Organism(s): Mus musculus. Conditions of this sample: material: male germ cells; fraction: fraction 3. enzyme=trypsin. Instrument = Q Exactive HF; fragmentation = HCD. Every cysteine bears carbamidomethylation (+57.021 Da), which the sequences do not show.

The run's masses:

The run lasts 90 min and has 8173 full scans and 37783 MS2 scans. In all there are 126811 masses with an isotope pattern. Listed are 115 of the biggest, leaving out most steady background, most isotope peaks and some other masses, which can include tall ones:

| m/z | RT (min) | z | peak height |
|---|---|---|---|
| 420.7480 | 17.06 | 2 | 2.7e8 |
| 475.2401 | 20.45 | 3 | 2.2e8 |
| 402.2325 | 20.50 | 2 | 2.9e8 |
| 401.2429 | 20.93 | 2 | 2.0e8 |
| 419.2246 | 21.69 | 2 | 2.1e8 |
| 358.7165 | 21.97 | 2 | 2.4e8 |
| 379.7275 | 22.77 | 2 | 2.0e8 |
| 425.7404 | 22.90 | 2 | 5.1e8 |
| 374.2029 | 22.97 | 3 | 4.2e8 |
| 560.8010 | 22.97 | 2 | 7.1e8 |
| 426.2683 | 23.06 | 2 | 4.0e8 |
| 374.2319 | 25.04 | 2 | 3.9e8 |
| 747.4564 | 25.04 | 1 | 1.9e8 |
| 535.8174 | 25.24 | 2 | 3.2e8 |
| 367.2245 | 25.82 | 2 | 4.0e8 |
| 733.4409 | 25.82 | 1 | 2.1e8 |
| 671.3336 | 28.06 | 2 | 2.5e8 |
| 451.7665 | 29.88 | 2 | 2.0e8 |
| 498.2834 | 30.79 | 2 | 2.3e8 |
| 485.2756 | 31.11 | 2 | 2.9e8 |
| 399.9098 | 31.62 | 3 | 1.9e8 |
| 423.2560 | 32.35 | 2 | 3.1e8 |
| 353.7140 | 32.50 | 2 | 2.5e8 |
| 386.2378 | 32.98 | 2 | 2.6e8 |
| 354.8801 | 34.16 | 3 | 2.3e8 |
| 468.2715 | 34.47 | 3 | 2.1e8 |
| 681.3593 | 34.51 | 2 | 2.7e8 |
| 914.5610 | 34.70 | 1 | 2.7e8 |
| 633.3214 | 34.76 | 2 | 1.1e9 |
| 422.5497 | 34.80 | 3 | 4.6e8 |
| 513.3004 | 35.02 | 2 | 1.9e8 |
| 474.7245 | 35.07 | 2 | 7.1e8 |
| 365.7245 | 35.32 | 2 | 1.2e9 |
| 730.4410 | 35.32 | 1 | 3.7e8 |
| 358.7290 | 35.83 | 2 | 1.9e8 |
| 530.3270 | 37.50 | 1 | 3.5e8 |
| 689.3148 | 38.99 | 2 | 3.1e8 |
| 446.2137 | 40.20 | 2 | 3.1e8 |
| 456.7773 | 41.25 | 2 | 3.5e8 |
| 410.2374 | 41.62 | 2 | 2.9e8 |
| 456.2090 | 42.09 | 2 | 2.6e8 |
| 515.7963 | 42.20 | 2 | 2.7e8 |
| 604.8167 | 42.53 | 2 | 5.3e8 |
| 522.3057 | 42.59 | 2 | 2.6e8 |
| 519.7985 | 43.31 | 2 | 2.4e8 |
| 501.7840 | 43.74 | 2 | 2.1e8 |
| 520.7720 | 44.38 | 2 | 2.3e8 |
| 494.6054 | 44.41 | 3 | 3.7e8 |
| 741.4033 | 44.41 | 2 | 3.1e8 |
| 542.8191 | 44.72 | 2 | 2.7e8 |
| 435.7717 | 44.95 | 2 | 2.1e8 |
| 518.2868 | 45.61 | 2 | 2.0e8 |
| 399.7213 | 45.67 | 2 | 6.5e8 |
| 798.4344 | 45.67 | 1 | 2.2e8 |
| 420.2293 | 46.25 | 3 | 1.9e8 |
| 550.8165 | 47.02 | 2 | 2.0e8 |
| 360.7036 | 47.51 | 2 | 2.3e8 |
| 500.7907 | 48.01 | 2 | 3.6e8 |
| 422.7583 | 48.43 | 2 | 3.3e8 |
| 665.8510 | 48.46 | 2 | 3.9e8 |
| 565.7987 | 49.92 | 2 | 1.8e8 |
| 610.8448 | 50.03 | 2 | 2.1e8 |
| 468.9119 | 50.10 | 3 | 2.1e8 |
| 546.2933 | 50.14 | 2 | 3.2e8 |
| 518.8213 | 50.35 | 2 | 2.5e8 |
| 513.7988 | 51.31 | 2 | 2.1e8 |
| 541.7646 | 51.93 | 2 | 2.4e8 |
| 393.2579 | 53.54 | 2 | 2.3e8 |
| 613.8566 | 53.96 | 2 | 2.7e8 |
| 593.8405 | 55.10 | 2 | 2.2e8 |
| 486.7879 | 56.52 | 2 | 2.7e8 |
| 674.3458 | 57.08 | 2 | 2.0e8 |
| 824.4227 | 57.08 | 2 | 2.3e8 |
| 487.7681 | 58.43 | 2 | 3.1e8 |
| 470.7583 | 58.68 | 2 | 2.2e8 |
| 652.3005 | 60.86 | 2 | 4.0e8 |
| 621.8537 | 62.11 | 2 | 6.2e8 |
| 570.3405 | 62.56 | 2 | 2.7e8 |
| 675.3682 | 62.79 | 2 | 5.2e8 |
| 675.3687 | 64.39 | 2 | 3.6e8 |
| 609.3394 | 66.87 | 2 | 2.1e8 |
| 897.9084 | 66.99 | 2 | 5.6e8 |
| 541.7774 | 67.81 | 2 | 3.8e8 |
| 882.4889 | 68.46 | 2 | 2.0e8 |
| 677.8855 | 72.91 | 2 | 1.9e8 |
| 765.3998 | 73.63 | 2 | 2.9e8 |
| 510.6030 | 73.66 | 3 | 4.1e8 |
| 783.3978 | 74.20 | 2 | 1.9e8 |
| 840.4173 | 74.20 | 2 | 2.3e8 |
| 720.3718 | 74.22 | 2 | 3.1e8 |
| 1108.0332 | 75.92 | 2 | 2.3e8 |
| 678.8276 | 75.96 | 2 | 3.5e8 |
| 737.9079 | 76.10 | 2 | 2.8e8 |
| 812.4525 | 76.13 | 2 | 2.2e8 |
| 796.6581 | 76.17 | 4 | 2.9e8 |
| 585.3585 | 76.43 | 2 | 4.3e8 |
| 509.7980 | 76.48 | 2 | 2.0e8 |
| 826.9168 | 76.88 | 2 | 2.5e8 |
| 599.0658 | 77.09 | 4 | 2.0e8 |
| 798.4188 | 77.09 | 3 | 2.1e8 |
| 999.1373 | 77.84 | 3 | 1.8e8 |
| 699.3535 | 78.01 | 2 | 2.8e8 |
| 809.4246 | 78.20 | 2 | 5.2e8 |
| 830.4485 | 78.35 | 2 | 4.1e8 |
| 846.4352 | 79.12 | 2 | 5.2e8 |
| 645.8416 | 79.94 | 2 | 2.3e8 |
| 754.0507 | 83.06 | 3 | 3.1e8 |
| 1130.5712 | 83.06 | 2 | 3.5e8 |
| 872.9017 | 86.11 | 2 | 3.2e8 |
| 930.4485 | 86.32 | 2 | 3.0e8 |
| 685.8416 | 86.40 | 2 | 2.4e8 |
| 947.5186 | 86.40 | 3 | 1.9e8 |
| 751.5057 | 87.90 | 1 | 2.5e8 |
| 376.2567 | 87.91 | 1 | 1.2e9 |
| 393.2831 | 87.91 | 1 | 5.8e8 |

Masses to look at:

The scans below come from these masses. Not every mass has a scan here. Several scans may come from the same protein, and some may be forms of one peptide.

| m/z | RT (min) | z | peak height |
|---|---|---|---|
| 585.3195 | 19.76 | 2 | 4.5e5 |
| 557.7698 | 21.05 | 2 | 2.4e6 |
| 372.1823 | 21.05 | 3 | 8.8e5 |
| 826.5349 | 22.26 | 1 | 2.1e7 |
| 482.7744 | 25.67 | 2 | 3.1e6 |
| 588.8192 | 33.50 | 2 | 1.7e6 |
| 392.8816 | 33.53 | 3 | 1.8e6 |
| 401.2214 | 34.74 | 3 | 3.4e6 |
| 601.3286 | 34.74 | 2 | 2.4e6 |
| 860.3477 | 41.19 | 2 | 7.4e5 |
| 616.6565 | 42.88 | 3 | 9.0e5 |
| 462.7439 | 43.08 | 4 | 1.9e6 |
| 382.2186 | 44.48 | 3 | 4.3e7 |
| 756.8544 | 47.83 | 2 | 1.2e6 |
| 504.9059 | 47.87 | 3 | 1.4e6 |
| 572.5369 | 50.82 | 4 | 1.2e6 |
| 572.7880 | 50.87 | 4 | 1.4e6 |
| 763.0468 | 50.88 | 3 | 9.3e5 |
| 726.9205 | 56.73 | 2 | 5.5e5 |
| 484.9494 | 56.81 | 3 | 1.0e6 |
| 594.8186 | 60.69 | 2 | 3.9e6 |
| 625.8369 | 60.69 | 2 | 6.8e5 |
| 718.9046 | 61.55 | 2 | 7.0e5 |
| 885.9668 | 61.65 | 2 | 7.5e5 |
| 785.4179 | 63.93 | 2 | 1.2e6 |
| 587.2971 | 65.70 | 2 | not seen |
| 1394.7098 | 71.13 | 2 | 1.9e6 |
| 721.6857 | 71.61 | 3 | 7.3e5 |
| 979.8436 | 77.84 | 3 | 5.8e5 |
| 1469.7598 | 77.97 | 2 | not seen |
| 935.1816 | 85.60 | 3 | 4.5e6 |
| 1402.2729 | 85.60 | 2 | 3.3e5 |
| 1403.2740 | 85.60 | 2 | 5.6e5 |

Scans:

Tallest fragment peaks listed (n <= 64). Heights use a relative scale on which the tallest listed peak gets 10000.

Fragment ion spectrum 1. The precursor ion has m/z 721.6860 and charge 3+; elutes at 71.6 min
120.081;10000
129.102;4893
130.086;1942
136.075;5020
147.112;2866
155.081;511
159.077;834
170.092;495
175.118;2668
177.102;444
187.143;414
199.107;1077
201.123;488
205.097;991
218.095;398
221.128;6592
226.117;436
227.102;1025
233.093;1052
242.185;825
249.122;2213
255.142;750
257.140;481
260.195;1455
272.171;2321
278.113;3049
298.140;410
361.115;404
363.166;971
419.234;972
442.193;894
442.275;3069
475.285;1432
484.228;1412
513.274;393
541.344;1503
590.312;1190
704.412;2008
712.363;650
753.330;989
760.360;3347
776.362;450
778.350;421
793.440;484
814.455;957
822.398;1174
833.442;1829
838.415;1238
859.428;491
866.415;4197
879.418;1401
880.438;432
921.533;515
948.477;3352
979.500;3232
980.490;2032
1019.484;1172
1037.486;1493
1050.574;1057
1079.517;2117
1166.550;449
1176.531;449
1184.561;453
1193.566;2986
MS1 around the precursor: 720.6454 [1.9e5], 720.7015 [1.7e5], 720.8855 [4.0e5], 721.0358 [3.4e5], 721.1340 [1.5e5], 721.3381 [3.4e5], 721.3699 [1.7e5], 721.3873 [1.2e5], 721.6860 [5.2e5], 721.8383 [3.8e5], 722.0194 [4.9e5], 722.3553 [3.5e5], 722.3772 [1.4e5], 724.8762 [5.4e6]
Ion assignments:
y1 +K	147.112
y2 +I	260.195
y4 +SQ	475.285
y5 +D	590.312
y7 +TM	822.398
y8 +G	879.418
y10 +GT	1037.486
y11 +F	1184.561
b4	484.228
b7 +PDG	753.330
b8 +L	866.415
b9 +I	979.500
y1-18	129.102
y1-17	130.086
y2-18	242.185
y10-18	1019.484
b11-17	1166.550
a8	838.415
internal FGTG	363.166
imm F	120.081
Ranking:
1. AQFHPDGLIFGTGTMDSQIK | 99%

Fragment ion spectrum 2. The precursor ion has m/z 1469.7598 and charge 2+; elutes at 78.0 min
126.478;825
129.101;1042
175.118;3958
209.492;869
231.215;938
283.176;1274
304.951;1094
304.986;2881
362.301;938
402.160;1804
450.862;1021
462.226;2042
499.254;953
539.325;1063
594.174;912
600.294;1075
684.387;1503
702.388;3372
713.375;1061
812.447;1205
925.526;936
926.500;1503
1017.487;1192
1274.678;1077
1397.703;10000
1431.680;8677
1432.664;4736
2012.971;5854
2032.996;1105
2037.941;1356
Ion assignments:
y1 +R	175.118
y4 +AES	462.226
y9	1017.487
y13	1431.680
y19	2012.971
b6	684.387
b7 +Q	812.447
b8 +L	925.526
Ranking:
1. VITLEQQLPVSANLPPGYLNVNDAESR at M+1 | 90%

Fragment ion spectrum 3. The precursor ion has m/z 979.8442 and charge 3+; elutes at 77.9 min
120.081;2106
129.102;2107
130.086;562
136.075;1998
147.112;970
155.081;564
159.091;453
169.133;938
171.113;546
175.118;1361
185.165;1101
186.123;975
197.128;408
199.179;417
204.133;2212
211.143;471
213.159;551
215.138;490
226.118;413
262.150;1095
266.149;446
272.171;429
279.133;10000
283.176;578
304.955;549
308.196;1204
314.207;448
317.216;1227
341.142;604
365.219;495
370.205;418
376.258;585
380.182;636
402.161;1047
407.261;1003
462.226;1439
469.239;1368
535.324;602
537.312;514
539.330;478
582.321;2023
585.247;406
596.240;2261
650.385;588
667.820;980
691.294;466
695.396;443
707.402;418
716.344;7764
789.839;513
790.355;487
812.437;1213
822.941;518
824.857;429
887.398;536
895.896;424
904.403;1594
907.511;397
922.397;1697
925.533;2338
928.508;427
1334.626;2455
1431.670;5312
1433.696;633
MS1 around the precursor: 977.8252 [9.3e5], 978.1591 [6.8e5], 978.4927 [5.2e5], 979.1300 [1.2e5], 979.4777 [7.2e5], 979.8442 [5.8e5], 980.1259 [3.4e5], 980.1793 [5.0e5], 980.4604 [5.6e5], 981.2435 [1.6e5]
Ion assignments:
y1 +R	175.118
y2 +S	262.150
y4 +AE	462.226
y6 +ND	691.294
y7 +V	790.355
y8 +N	904.403
y12	1334.626
y12(2+)	667.820
y13 +P	1431.670
y13(2+)	716.344
b2 +VI	213.159
b3 +T	314.207
b7	812.437
b8 +L	925.533
y8-17	887.398
b8-18	907.511
a2	185.165
internal PG	155.081
internal PV-28	169.133
internal PV	197.128
internal LP	211.143
internal IT	215.138
internal LPP	308.196
internal LPPG	365.219
internal QQL	370.205
internal PVSAN	469.239
internal PVSANL	582.321
imm Y	136.075
Ranking:
1. VITLEQQLPVSANLPPGYLNVNDAESR | 90%

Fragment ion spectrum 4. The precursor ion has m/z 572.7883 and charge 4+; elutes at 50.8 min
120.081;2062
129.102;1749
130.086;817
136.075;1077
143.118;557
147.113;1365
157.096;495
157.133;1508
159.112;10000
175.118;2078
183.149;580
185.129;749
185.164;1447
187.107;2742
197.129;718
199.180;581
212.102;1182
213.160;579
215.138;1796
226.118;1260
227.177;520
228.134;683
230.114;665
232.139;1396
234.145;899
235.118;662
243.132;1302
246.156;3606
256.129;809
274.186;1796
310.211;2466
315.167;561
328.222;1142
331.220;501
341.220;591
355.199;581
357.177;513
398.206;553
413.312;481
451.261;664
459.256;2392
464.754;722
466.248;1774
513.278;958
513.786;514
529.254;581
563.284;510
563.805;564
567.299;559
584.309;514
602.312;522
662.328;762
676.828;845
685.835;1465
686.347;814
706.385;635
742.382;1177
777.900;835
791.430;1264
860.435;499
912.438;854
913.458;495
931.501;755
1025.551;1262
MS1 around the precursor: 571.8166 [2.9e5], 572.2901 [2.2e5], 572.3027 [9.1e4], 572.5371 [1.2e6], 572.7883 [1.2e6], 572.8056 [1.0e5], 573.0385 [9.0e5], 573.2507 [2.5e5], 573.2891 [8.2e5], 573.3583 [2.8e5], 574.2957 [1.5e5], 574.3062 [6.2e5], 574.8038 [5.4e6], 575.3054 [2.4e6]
Ion assignments:
y1 +K	147.113
y2 +S	234.145
y4 +PQ	459.256
y7 +GFK	791.430
y8(2+) +H	464.754
y9 +P	1025.551
y9(2+)	513.278
y10(2+) +T	563.805
y12(2+) +ED	685.835
y13(2+) +I	742.382
y14(2+) +A	777.900
b2 +SV	187.107
b6	602.312
y1-18	129.102
y1-17	130.086
y12-18(2+)	676.828
b3-18	256.129
b4-18	355.199
b6-18	584.309
a2	159.112
internal AI-28	157.133
internal AI	185.129
internal QT-18	212.102
internal IE-28	215.138
internal PQ	226.118
internal VQ	228.134
internal QT	230.114
internal PH	235.118
internal IE	243.132
internal SVQ	315.167
internal PHGFK	567.299
imm F	120.081
Ranking:
1. SVSVQTMAIEDTPHGFKPQSK at M+1 | 99%

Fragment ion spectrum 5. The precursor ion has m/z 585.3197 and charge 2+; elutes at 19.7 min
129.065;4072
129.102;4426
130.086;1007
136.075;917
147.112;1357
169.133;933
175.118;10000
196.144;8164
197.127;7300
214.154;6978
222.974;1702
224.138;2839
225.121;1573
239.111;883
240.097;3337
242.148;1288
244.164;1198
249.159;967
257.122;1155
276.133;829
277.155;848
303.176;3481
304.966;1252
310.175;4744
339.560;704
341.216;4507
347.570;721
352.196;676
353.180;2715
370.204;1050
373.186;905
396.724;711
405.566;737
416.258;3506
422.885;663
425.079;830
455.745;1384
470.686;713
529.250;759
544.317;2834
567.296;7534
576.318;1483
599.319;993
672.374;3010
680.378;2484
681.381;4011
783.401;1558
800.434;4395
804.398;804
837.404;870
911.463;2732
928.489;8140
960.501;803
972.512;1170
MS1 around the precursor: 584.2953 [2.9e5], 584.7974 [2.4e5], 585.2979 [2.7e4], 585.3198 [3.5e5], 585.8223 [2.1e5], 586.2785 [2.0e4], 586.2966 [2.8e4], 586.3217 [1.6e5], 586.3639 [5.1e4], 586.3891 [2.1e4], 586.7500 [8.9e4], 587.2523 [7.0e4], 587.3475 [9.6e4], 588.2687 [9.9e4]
Ion assignments:
y1 +R	175.118
y2 +Q	303.176
y3 +L	416.258
y4 +Q	544.317
y5 +Q	672.374
y6 +Q	800.434
y7 +Q	928.489
b2 +QI	242.148
b3 +Q	370.204
y6-17	783.401
y7-17	911.463
b2-18	224.138
b2-17	225.121
b3-18	352.196
b3-17	353.180
a2	214.154
precursor-18(2+)	576.318
internal QQ	257.122
Ranking:
1. QIQQQQLQR | 99%

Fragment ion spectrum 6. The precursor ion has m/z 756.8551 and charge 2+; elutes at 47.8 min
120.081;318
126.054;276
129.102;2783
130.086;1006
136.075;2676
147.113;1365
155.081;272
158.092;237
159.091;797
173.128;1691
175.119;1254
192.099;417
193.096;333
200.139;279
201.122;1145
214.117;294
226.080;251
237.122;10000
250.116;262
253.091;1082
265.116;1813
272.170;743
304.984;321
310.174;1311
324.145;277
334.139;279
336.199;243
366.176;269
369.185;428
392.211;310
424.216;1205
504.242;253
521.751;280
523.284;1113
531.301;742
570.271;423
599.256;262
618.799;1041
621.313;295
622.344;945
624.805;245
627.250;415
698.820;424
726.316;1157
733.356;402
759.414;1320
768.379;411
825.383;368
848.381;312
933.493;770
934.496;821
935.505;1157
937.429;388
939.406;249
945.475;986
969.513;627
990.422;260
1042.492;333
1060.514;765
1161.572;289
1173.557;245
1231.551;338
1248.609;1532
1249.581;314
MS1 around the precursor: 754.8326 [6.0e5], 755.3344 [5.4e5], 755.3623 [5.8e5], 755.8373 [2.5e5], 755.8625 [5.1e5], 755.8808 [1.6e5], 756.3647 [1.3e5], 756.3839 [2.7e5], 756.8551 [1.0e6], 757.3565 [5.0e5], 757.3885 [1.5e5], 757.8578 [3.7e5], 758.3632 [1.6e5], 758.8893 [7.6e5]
Ion assignments:
y1 +K	147.113
y2 +Y	310.174
y3 +N	424.216
y4 +V	523.284
y5 +V	622.344
y6 +H	759.414
y7 +W	945.475
y8 +D	1060.514
y9 +T	1161.572
y10 +S	1248.609
y10(2+)	624.805
b2 +TY	265.116
b8	990.422
y1-18	129.102
y1-17	130.086
y8-18	1042.492
y8-18(2+)	521.751
y10-17	1231.551
b3-18	334.139
a2	237.122
internal VN	214.117
internal WH	324.145
internal HVV	336.199
imm Y	136.075
imm W	159.091
Ranking:
1. TYSTDWHVVNYK | 99%

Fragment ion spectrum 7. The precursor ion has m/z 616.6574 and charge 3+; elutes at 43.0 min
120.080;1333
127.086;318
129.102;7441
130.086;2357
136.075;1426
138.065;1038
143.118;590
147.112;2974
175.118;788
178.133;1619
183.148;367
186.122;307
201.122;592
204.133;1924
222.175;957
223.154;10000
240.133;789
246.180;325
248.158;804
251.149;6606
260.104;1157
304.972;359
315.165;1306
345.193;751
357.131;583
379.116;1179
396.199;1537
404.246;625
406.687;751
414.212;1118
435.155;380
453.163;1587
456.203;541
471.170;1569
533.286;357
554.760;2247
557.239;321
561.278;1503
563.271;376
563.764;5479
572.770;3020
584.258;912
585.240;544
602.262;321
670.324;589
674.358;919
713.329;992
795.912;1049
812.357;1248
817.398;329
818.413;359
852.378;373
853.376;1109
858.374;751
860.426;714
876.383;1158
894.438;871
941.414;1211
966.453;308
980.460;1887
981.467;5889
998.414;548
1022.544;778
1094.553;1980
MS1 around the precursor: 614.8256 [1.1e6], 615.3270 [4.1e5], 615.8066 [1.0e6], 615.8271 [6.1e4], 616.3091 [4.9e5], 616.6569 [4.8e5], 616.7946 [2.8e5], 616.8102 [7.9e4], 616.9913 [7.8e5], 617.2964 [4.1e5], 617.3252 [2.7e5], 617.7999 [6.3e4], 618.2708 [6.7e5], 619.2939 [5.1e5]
Ion assignments:
y1 +K	147.112
y2 +V	246.180
y4 +GT	404.246
y8	894.438
y9 +K	1022.544
y15(2+)	795.912
y16(2+) +E	860.426
b7	713.329
y1-18	129.102
y1-17	130.086
b2-18	240.133
imm F	120.080
Ranking:
1. KEFGGGHIKDEVFGTVK | 90%

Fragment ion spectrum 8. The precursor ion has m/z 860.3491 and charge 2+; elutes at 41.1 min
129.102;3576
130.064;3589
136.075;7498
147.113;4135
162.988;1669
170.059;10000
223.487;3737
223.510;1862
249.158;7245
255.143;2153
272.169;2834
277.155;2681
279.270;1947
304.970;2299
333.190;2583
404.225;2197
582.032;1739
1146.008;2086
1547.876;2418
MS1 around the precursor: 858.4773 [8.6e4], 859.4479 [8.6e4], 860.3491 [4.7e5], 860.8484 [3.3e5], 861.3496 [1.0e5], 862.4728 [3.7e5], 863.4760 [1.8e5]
Ion assignments: nothing assigned
Ranking: no confident match

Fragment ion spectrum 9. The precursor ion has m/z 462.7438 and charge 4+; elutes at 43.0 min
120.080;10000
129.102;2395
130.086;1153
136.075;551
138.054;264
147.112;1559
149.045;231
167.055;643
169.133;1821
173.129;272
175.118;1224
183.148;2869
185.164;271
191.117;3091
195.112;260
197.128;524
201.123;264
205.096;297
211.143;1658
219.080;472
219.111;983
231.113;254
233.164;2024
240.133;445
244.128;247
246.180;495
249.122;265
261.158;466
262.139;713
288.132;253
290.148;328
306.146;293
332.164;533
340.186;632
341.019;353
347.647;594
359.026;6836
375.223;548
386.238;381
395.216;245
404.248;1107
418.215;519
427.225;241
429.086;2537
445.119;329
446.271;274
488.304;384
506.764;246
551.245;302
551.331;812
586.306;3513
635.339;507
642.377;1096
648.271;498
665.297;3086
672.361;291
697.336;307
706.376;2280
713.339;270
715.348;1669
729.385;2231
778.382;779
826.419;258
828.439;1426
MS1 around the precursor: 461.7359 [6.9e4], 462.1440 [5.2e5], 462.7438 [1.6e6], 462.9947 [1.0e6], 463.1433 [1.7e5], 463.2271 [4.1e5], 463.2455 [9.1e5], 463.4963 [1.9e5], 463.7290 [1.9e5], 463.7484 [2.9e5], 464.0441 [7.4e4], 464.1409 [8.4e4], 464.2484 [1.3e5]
Same neutral mass as scan 7, in a different charge state and at about the same time. The peaks in common include scan 7's b7, y1, y2 and y4.
Ion assignments:
y1 +K	147.112
y2 +V	246.180
y4 +GT	404.248
b7	713.339
b8 +I	826.419
y1-18	129.102
y1-17	130.086
y4-18	386.238
b2-18	240.133
internal FGT-18	288.132
internal FGT	306.146
imm F	120.080
Ranking:
1. KEFGGGHIKDEVFGTVK | 90%

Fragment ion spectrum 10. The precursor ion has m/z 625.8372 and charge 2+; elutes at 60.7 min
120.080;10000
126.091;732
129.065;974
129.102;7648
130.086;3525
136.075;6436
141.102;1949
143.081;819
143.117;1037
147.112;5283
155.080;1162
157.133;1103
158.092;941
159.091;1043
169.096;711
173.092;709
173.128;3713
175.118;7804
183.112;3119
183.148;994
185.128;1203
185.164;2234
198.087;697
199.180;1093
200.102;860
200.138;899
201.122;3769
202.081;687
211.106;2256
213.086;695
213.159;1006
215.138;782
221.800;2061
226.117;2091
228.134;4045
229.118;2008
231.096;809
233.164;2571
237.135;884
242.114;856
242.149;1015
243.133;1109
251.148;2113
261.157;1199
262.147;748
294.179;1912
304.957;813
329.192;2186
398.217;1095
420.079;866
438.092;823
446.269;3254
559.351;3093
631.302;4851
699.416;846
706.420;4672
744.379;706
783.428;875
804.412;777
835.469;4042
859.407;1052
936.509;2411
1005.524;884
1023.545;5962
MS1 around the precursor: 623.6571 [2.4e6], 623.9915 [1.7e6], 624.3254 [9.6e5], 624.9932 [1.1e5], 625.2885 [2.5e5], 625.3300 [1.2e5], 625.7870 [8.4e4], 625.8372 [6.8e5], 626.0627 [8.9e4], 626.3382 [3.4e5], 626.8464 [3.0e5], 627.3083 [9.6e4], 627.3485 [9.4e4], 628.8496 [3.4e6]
Ion assignments:
y1 +R	175.118
y2 +S	262.147
y4 +AL	446.269
y5 +I	559.351
y6 +F	706.420
y7 +E	835.469
y8 +T	936.509
y9 +S	1023.545
b2 +LN	228.134
y1-17	158.092
y9-18	1005.524
b2-17	211.106
b8-17	859.407
a2	200.138
imm F	120.080
Ranking:
1. LNSTEFIALSR | 99%

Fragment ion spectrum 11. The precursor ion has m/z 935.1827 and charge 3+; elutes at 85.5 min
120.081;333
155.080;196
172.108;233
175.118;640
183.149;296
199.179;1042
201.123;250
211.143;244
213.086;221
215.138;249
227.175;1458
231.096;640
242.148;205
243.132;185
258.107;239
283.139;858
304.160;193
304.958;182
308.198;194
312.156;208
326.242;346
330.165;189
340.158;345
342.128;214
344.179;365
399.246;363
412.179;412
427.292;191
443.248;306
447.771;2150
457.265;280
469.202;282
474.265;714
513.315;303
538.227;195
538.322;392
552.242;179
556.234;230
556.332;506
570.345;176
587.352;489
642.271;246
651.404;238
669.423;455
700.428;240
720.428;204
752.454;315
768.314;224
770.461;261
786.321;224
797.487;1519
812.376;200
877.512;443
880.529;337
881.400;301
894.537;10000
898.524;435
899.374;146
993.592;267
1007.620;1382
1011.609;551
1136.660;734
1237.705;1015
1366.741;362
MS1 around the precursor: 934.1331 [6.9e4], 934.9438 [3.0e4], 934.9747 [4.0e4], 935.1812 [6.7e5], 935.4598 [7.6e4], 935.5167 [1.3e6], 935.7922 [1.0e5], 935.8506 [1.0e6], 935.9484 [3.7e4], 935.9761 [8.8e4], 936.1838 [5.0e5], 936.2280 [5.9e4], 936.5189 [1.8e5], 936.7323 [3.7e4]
Ion assignments:
y1 +R	175.118
y2 +E	304.160
y4 +GL	474.265
y5 +L	587.352
y6 +L	700.428
y7 +P	797.487
y7(2+)	399.246
y8 +P	894.537
y8(2+)	447.771
y9 +L	1007.620
y10 +E	1136.660
y11 +T	1237.705
y12 +E	1366.741
b2 +LL	227.175
b3 +V	326.242
b4 +T	427.292
b5 +E	556.332
b6 +L	669.423
b7 +T	770.461
b8 +Q	898.524
b9 +L	1011.609
y8-17	877.512
b5-18	538.322
b6-18	651.404
b7-18	752.454
b9-18	993.592
a2	199.179
internal GP	155.080
internal LP-28	183.149
internal VT	201.123
internal LP	211.143
internal TE-18	213.086
internal LT	215.138
internal TE	231.096
internal QL	242.148
internal EL	243.132
internal QE	258.107
internal PGQ	283.139
internal LPP	308.198
internal VTE-18	312.156
internal VTE	330.165
internal GPGQ	340.158
internal TEL	344.179
internal PGQE	412.179
internal LVTE	443.248
internal PGQETE	642.271
Ranking:
1. LLVTELTQLSGPGQETELPPLLGLER | 99%

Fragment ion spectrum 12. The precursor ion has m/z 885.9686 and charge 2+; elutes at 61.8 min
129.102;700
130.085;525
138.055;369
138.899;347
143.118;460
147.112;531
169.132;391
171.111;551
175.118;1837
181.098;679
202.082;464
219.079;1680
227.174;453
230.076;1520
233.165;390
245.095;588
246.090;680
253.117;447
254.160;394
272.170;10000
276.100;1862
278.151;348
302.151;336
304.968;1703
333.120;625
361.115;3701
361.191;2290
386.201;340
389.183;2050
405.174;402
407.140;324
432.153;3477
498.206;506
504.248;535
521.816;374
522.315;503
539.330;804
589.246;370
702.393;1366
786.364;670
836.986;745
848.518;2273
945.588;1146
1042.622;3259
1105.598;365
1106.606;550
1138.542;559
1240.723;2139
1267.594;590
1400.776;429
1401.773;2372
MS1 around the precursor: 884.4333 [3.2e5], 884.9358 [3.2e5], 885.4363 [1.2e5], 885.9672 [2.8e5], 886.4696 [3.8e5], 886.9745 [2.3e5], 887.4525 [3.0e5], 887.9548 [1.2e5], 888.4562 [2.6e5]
Ion assignments:
y1 +K	147.112
y8	848.518
y10 +PP	1042.622
y10(2+)	521.816
y12 +PT	1240.723
b2 +ND	230.076
b3 +M	361.115
b4 +A	432.153
y1-18	129.102
y1-17	130.085
a2	202.082
a3	333.120
internal MAV	302.151
Ranking:
1. NDMAVPTPPPPPVLPTK | 99%

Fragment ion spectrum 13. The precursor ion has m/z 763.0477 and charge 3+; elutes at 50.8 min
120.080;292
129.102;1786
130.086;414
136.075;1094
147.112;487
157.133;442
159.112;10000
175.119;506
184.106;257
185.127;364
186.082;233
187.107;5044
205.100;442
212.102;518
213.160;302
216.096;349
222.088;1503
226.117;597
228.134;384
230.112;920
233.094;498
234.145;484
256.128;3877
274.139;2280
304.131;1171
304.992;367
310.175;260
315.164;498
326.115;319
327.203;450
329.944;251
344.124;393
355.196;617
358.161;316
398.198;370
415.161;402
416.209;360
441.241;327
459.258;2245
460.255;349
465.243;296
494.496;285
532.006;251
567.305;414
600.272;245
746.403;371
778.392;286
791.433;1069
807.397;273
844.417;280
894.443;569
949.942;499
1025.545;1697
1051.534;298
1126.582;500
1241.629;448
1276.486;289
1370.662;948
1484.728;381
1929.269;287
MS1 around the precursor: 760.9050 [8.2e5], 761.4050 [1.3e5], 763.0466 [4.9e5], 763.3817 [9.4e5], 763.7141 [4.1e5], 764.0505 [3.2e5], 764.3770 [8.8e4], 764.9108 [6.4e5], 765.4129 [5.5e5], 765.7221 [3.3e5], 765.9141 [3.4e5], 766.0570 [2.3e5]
Ion assignments:
y1 +K	147.112
y2 +S	234.145
y4 +PQ	459.258
y7 +GFK	791.433
y9 +PH	1025.545
y10 +T	1126.582
y11 +D	1241.629
y12 +E	1370.662
b2 +SV	187.107
b3 +S	274.139
y1-18	129.102
y1-17	130.086
y4-18	441.241
b3-18	256.128
b4-18	355.196
a2	159.112
internal AI-28	157.133
internal AI	185.127
internal TM-28	205.100
internal QT-18	212.102
internal QS	216.096
internal PQ	226.117
internal VQ	228.134
internal QT	230.112
internal TM	233.094
internal TMA	304.131
internal SVQ	315.164
internal IED	358.161
internal SVQT	416.209
internal PHGFK	567.305
imm F	120.080
Ranking:
1. SVSVQTMAIEDTPHGFKPQSK | 99%

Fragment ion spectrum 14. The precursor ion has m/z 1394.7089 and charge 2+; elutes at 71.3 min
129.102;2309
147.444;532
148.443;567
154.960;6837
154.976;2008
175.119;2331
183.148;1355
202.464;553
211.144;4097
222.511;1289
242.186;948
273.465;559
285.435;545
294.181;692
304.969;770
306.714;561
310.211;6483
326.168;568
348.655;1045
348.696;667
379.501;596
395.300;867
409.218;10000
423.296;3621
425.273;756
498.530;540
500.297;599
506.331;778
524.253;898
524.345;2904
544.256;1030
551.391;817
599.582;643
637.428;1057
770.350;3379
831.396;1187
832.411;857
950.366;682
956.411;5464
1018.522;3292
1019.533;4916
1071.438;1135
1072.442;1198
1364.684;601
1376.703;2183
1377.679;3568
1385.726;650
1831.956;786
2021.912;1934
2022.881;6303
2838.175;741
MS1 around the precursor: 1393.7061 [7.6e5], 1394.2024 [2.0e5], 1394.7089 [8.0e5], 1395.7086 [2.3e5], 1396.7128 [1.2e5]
Ion assignments:
y4	544.256
y6 +PE	770.350
y8 +GE	956.411
y9 +N(deam)	1071.438
y18	2021.912
b4	425.273
b5 +V	524.345
b6 +L	637.428
y1-18	129.102
b3-18	294.181
b5-18	506.331
y9 isotope	1072.442
Ranking:
1. LTPLVLKPFGNSVSVYN(deam)GEPEHMEK at M+2 | 90%

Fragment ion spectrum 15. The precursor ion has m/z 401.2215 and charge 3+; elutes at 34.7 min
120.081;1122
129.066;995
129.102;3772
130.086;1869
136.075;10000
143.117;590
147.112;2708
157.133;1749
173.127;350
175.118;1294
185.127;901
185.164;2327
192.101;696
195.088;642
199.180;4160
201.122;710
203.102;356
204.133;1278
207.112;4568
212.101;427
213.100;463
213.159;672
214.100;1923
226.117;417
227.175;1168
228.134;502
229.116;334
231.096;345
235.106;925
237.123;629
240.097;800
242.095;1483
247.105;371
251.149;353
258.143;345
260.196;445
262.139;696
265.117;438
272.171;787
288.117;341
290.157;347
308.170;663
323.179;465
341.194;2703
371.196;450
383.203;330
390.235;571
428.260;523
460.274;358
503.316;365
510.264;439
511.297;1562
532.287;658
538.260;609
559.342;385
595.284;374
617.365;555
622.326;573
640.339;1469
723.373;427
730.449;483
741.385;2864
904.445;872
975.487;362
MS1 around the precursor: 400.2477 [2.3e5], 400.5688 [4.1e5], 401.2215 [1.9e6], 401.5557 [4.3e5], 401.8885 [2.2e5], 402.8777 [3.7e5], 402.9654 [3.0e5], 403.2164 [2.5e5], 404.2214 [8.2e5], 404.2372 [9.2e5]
Ion assignments:
y1 +K	147.112
y2 +G	204.133
y3 +H	341.194
y5 +GL	511.297
y6 +E	640.339
y7 +T	741.385
y7(2+)	371.196
y8 +Y	904.445
y9 +A	975.487
b2 +IL	227.175
y1-18	129.102
y1-17	130.086
y3-18	323.179
y6-18	622.326
y7-18	723.373
a2	199.180
internal LA-28	157.133
internal LA	185.127
internal HG	195.088
internal TE-28	203.102
internal AY-28	207.112
internal TE	231.096
internal AY	235.106
internal YT-28	237.123
internal YT-18	247.105
internal LH	251.149
internal YT	265.117
internal TEG	288.117
internal GLH	308.170
imm Y	136.075
Ranking:
1. ILAYTEGLHGK | 99%

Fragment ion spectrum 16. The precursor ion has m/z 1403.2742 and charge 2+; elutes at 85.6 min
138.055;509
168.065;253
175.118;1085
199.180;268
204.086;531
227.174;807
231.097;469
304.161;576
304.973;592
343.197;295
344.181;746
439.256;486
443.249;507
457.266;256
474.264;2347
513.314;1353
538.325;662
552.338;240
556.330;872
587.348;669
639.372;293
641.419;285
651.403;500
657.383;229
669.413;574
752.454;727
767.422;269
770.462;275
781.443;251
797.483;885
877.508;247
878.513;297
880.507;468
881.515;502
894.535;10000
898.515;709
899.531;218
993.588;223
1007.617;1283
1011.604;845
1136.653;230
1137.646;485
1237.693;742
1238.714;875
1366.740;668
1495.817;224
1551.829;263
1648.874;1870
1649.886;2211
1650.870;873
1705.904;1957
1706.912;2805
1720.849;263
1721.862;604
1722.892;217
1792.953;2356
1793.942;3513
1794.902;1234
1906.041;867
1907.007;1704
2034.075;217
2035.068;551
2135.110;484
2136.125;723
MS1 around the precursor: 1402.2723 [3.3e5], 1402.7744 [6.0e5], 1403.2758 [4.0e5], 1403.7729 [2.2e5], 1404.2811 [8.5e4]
Ion assignments:
y1 +R	175.118
y2 +E	304.161
y4 +GL	474.264
y5 +L	587.348
y7 +PL	797.483
y8 +P	894.535
y9 +L	1007.617
y10 +E	1136.653
y11 +T	1237.693
y12 +E	1366.740
y14 +GQ	1551.829
y15 +P	1648.874
y16 +G	1705.904
y17 +S	1792.953
y19 +QL	2034.075
y20 +T	2135.110
b2 +LL	227.174
b5 +VTE	556.330
b6 +L	669.413
b7 +T	770.462
b8 +Q	898.515
b9 +L	1011.604
y8-17	877.508
y14-18(2+)	767.422
b5-18	538.325
b6-18	651.403
b7-18	752.454
b8-18	880.507
b9-18	993.588
b11-18	1137.646
a2	199.180
a6	641.419
internal TE	231.097
internal LTQ	343.197
internal TEL	344.181
internal LVTE	443.249
y8-17 isotope	878.513
b8-18 isotope	881.515
y15 isotope	1649.886
y16 isotope	1706.912
y17 isotope	1793.942
y19 isotope	2035.068
y20 isotope	2136.125
Ranking:
1. LLVTELTQLSGPGQETELPPLLGLER at M+2 | 99%

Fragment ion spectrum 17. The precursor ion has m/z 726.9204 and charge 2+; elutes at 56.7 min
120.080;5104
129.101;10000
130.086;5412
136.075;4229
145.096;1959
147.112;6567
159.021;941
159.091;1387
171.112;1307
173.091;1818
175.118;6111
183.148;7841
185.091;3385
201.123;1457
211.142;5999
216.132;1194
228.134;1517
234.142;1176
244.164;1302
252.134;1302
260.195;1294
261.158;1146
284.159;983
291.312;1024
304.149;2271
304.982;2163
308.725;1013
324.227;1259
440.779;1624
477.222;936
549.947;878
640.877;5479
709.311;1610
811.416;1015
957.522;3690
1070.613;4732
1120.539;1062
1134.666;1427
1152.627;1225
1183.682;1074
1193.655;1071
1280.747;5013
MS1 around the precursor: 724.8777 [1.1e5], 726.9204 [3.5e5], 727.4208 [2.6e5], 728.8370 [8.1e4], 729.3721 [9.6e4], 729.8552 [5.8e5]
Ion assignments:
y1 +K	147.112
y2 +L	260.195
y8	957.522
y9 +L	1070.613
y11 +PL	1280.747
y11(2+)	640.877
b2 +AT	173.091
b11	1193.655
y1-18	129.101
y1-17	130.086
b3-18	252.134
a2	145.096
internal PLL	324.227
Ranking:
1. ATPLLESRPDLLK | 99%

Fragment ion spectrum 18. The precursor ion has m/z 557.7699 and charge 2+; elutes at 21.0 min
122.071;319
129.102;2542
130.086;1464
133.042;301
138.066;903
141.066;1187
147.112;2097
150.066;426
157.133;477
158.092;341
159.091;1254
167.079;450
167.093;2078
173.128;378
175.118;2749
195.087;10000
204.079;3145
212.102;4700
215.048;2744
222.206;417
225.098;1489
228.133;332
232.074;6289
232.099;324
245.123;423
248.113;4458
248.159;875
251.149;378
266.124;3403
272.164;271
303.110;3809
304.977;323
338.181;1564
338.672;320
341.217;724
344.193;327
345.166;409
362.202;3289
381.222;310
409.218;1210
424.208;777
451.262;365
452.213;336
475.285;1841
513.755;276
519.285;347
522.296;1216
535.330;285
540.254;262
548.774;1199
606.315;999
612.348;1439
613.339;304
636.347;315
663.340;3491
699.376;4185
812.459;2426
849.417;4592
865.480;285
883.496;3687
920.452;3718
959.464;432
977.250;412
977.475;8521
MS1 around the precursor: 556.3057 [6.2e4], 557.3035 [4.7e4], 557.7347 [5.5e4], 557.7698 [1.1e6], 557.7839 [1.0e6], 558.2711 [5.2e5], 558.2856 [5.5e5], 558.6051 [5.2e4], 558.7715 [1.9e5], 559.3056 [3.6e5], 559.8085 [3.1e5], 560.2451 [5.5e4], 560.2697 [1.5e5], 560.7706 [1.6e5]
Ion assignments:
y1 +R	175.118
y5	519.285
y6 +S	606.315
y7 +G	663.340
y8 +W	849.417
y9 +A	920.452
y10 +G	977.475
b2 +HG	195.087
b3 +A	266.124
y1-17	158.092
y2-17	245.123
y3-17	344.193
y9-17(2+)	452.213
y10-18	959.464
b3-18	248.113
a2	167.093
imm W	159.091
Ranking:
1. HGAWGSSAVSR | 99%

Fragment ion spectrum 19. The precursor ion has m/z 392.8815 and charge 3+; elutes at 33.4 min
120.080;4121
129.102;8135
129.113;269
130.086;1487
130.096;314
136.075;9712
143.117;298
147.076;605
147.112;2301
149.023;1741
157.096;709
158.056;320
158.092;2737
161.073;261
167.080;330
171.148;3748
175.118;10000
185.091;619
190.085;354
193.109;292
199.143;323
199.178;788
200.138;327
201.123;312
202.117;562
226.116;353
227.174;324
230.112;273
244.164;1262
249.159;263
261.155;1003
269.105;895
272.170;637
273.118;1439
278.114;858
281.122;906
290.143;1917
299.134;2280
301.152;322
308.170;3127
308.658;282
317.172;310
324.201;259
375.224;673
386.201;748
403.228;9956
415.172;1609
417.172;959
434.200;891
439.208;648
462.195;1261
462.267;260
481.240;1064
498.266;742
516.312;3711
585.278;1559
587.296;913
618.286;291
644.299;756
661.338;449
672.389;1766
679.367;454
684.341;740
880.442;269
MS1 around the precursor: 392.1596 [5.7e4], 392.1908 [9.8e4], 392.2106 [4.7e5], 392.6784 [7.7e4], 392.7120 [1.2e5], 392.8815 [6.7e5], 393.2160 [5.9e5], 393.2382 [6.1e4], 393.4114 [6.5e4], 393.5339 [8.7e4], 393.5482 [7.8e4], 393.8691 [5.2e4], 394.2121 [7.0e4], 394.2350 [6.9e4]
Ion assignments:
y1 +R	175.118
y2 +D	290.143
y3 +L	403.228
y3(2+)	202.117
y4 +L	516.312
y5 +Y	679.367
y7 +SN	880.442
b2 +AK	200.138
b5 +PSN	498.266
y1-17	158.092
y2-17	273.118
y3-17	386.201
b5-17	481.240
b6-17	644.299
internal PS-28	157.096
internal PS-18	167.080
internal PS	185.091
internal LL-28	199.178
internal LL	227.174
internal NY	278.114
internal PSN-18	281.122
internal PSN	299.134
internal PSNY	462.195
imm R	129.113
imm Y	136.075
Ranking:
1. AKPSNYLLDR | 98%

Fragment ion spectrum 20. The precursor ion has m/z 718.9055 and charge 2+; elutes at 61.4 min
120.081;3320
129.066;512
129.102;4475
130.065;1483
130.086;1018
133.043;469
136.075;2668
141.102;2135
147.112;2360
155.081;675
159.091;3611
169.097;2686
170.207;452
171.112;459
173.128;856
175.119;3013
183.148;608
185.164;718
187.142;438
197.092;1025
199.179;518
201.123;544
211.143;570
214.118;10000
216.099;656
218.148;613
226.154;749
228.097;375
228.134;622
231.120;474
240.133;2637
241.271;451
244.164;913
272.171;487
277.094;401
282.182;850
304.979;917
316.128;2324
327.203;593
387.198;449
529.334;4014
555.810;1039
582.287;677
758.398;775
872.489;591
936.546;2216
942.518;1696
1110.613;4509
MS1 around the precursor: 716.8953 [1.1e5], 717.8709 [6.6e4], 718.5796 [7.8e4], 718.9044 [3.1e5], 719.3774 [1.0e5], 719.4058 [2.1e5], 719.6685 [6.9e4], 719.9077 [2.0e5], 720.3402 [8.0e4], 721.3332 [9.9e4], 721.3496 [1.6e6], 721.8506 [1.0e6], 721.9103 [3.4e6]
Ion assignments:
y1 +K	147.112
y2 +A	218.148
y5 +PTL	529.334
y7 +ND	758.398
y9 +AL	942.518
y11 +PA	1110.613
y11(2+)	555.810
b2 +VN	214.118
b3 +L	327.203
y1-18	129.102
y1-17	130.086
y2-17	201.123
b2-17	197.092
internal PAA	240.133
internal LPA	282.182
internal PAALND	582.287
Ranking:
1. VNLPAALNDPTLAK | 99%

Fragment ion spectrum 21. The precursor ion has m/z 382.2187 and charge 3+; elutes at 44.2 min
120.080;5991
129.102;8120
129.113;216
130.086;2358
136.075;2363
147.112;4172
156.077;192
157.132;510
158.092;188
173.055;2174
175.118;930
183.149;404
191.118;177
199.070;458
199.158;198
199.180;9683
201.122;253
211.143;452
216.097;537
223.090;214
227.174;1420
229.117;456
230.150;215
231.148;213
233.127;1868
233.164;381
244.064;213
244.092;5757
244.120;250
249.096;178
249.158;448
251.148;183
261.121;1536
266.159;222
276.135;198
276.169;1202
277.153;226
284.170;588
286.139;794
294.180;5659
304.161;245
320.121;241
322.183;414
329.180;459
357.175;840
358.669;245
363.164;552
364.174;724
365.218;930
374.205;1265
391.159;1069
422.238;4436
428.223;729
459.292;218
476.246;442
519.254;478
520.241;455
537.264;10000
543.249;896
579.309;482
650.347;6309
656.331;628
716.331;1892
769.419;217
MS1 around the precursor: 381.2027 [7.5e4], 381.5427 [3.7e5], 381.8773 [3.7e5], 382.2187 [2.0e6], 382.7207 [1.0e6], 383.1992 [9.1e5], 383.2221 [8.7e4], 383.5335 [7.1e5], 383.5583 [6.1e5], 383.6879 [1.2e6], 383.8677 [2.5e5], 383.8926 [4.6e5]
Ion assignments:
y1 +K	147.112
y2 +H	284.170
y4 +GS	428.223
b3 +KAE	329.180
b4 +F	476.246
y1-18	129.102
y1-17	130.086
y2-18	266.159
b8-18(2+)	422.238
imm F	120.080
Ranking:
1. KAEFIKGSHK | 98%

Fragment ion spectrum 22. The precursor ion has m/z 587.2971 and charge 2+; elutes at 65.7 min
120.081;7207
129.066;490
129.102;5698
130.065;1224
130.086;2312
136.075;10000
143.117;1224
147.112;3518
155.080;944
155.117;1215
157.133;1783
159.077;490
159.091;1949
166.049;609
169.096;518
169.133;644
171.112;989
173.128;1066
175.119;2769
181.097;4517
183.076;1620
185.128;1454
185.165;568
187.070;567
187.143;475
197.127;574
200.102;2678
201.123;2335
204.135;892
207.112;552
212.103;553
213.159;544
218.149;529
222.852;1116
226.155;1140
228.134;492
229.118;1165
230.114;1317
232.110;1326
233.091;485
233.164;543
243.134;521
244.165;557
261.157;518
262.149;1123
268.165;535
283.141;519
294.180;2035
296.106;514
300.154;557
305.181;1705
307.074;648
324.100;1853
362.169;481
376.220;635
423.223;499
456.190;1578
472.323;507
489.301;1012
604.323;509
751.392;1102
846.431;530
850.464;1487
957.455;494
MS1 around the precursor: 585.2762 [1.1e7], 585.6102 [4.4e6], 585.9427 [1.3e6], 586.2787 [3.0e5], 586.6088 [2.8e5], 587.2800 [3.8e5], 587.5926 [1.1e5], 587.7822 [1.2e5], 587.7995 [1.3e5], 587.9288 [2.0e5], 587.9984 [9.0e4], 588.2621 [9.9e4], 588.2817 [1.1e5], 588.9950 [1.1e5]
Ion assignments:
y1 +K	147.112
y2 +F	294.180
y3 +E	423.223
y6 +YFL	846.431
b2 +AQ	200.102
y1-18	129.102
y1-17	130.086
y7-17	957.455
b2-17	183.076
imm F	120.081
imm Y	136.075
Ranking:
1. AQQYFLEFK | 99%

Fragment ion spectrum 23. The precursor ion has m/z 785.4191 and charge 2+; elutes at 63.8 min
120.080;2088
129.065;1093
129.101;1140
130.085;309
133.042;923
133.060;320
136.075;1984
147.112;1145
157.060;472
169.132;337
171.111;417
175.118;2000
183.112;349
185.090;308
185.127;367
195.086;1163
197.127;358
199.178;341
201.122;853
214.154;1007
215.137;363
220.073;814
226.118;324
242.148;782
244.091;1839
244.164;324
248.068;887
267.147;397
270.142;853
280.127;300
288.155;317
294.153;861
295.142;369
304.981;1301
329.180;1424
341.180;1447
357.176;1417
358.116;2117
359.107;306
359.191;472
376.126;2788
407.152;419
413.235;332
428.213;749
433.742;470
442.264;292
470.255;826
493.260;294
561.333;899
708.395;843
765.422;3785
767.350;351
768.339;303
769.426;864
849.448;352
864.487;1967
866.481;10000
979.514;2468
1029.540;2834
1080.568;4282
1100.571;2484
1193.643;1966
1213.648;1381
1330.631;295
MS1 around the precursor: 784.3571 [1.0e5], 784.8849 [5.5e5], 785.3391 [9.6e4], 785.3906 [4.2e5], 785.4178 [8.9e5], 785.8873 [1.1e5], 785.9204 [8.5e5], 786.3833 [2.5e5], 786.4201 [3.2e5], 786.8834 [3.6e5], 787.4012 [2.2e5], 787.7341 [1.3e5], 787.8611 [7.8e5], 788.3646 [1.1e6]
Ion assignments:
y1 +R	175.118
y8	769.426
y9 +P	866.481
y9(2+)	433.742
y10 +Y	1029.540
y11 +A	1100.571
y12 +L	1213.648
b2 +GA	129.065
b3 +D	244.091
b4 +I	357.176
b5 +L	470.255
y9-17	849.448
b10-18	979.514
a4	329.180
a5	442.264
internal ADIL	413.235
imm Y	136.075
Ranking:
1. GADILAYPPVVAGGNR | 99%

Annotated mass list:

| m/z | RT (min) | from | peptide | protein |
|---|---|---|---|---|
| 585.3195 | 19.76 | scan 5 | QIQQQQLQR | Med15 |
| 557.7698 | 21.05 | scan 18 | HGAWGSSAVSR | Lrba |
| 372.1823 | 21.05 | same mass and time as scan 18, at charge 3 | HGAWGSSAVSR | Lrba |
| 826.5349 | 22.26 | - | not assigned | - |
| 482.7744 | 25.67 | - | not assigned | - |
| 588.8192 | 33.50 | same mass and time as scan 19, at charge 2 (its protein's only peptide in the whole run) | AKPSNYLLDR | Phf13 (rests on one peptide) |
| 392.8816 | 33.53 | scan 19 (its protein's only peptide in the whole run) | AKPSNYLLDR | Phf13 (rests on one peptide) |
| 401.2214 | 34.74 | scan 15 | ILAYTEGLHGK | Lrba |
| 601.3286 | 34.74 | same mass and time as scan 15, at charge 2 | ILAYTEGLHGK | Lrba |
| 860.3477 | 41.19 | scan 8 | not assigned | - |
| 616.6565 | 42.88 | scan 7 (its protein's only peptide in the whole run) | KEFGGGHIKDEVFGTVK | Twf1 (rests on one peptide) |
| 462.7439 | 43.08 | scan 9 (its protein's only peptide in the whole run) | KEFGGGHIKDEVFGTVK | Twf1 (rests on one peptide) |
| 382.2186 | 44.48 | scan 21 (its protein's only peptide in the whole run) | KAEFIKGSHK | Znf423 (rests on one peptide) |
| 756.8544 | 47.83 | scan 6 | TYSTDWHVVNYK | Dock11 |
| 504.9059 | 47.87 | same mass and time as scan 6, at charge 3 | TYSTDWHVVNYK | Dock11 |
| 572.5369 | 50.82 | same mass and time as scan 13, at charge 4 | SVSVQTMAIEDTPHGFKPQSK | Cdk5rap2 |
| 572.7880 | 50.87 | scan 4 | SVSVQTMAIEDTPHGFKPQSK at M+1 | Cdk5rap2 |
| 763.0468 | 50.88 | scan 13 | SVSVQTMAIEDTPHGFKPQSK | Cdk5rap2 |
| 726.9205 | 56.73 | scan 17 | ATPLLESRPDLLK | Cdk5rap2 |
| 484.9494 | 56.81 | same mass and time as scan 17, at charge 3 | ATPLLESRPDLLK | Cdk5rap2 |
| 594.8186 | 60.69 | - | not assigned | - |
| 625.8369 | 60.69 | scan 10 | LNSTEFIALSR | Vps54 |
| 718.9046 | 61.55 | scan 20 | VNLPAALNDPTLAK | Vps54 |
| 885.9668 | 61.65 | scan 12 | NDMAVPTPPPPPVLPTK | Med15 |
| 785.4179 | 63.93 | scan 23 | GADILAYPPVVAGGNR | Xpnpep3 |
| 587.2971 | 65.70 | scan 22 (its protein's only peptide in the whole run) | AQQYFLEFK | Kif16b (rests on one peptide) |
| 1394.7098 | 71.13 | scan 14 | LTPLVLKPFGNSVSVYN(deam)GEPEHMEK at M+2 | Lbr |
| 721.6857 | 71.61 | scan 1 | AQFHPDGLIFGTGTMDSQIK | Prpf19 |
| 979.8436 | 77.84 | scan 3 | VITLEQQLPVSANLPPGYLNVNDAESR | Dock11 |
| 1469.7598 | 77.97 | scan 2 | VITLEQQLPVSANLPPGYLNVNDAESR at M+1 | Dock11 |
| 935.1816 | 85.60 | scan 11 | LLVTELTQLSGPGQETELPPLLGLER | Haus4 |
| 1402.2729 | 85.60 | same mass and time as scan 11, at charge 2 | LLVTELTQLSGPGQETELPPLLGLER | Haus4 |
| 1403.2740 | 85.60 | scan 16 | LLVTELTQLSGPGQETELPPLLGLER at M+2 | Haus4 |

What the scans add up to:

- Scans 2, 3 and 6: 2 peptides of Dedicator of cytokinesis protein 11 (Dock11, A2AF47). These scans cover residues 107-118 and 768-794 of its 2073 residues.
- Scans 4, 13 and 17: 2 peptides of CDK5 regulatory subunit-associated protein 2 (Cdk5rap2, Q8K389). These scans cover residues 781-793 and 871-891 of its 1822 residues.
- Scans 5 and 12: 2 peptides of Mediator of RNA polymerase II transcription subunit 15 (Med15, Q924H2). These scans cover residues 235-243 and 598-614 of its 789 residues.
- Scans 10 and 20: 2 peptides of Vacuolar protein sorting-associated protein 54 (Vps54, Q5SPW0). These scans cover residues 71-84 and 630-640 of its 977 residues.
- Scans 15 and 18: 2 peptides of Lipopolysaccharide-responsive and beige-like anchor protein (Lrba, Q9ESE1). These scans cover residues 1969-1979 and 2115-2125 of its 2856 residues.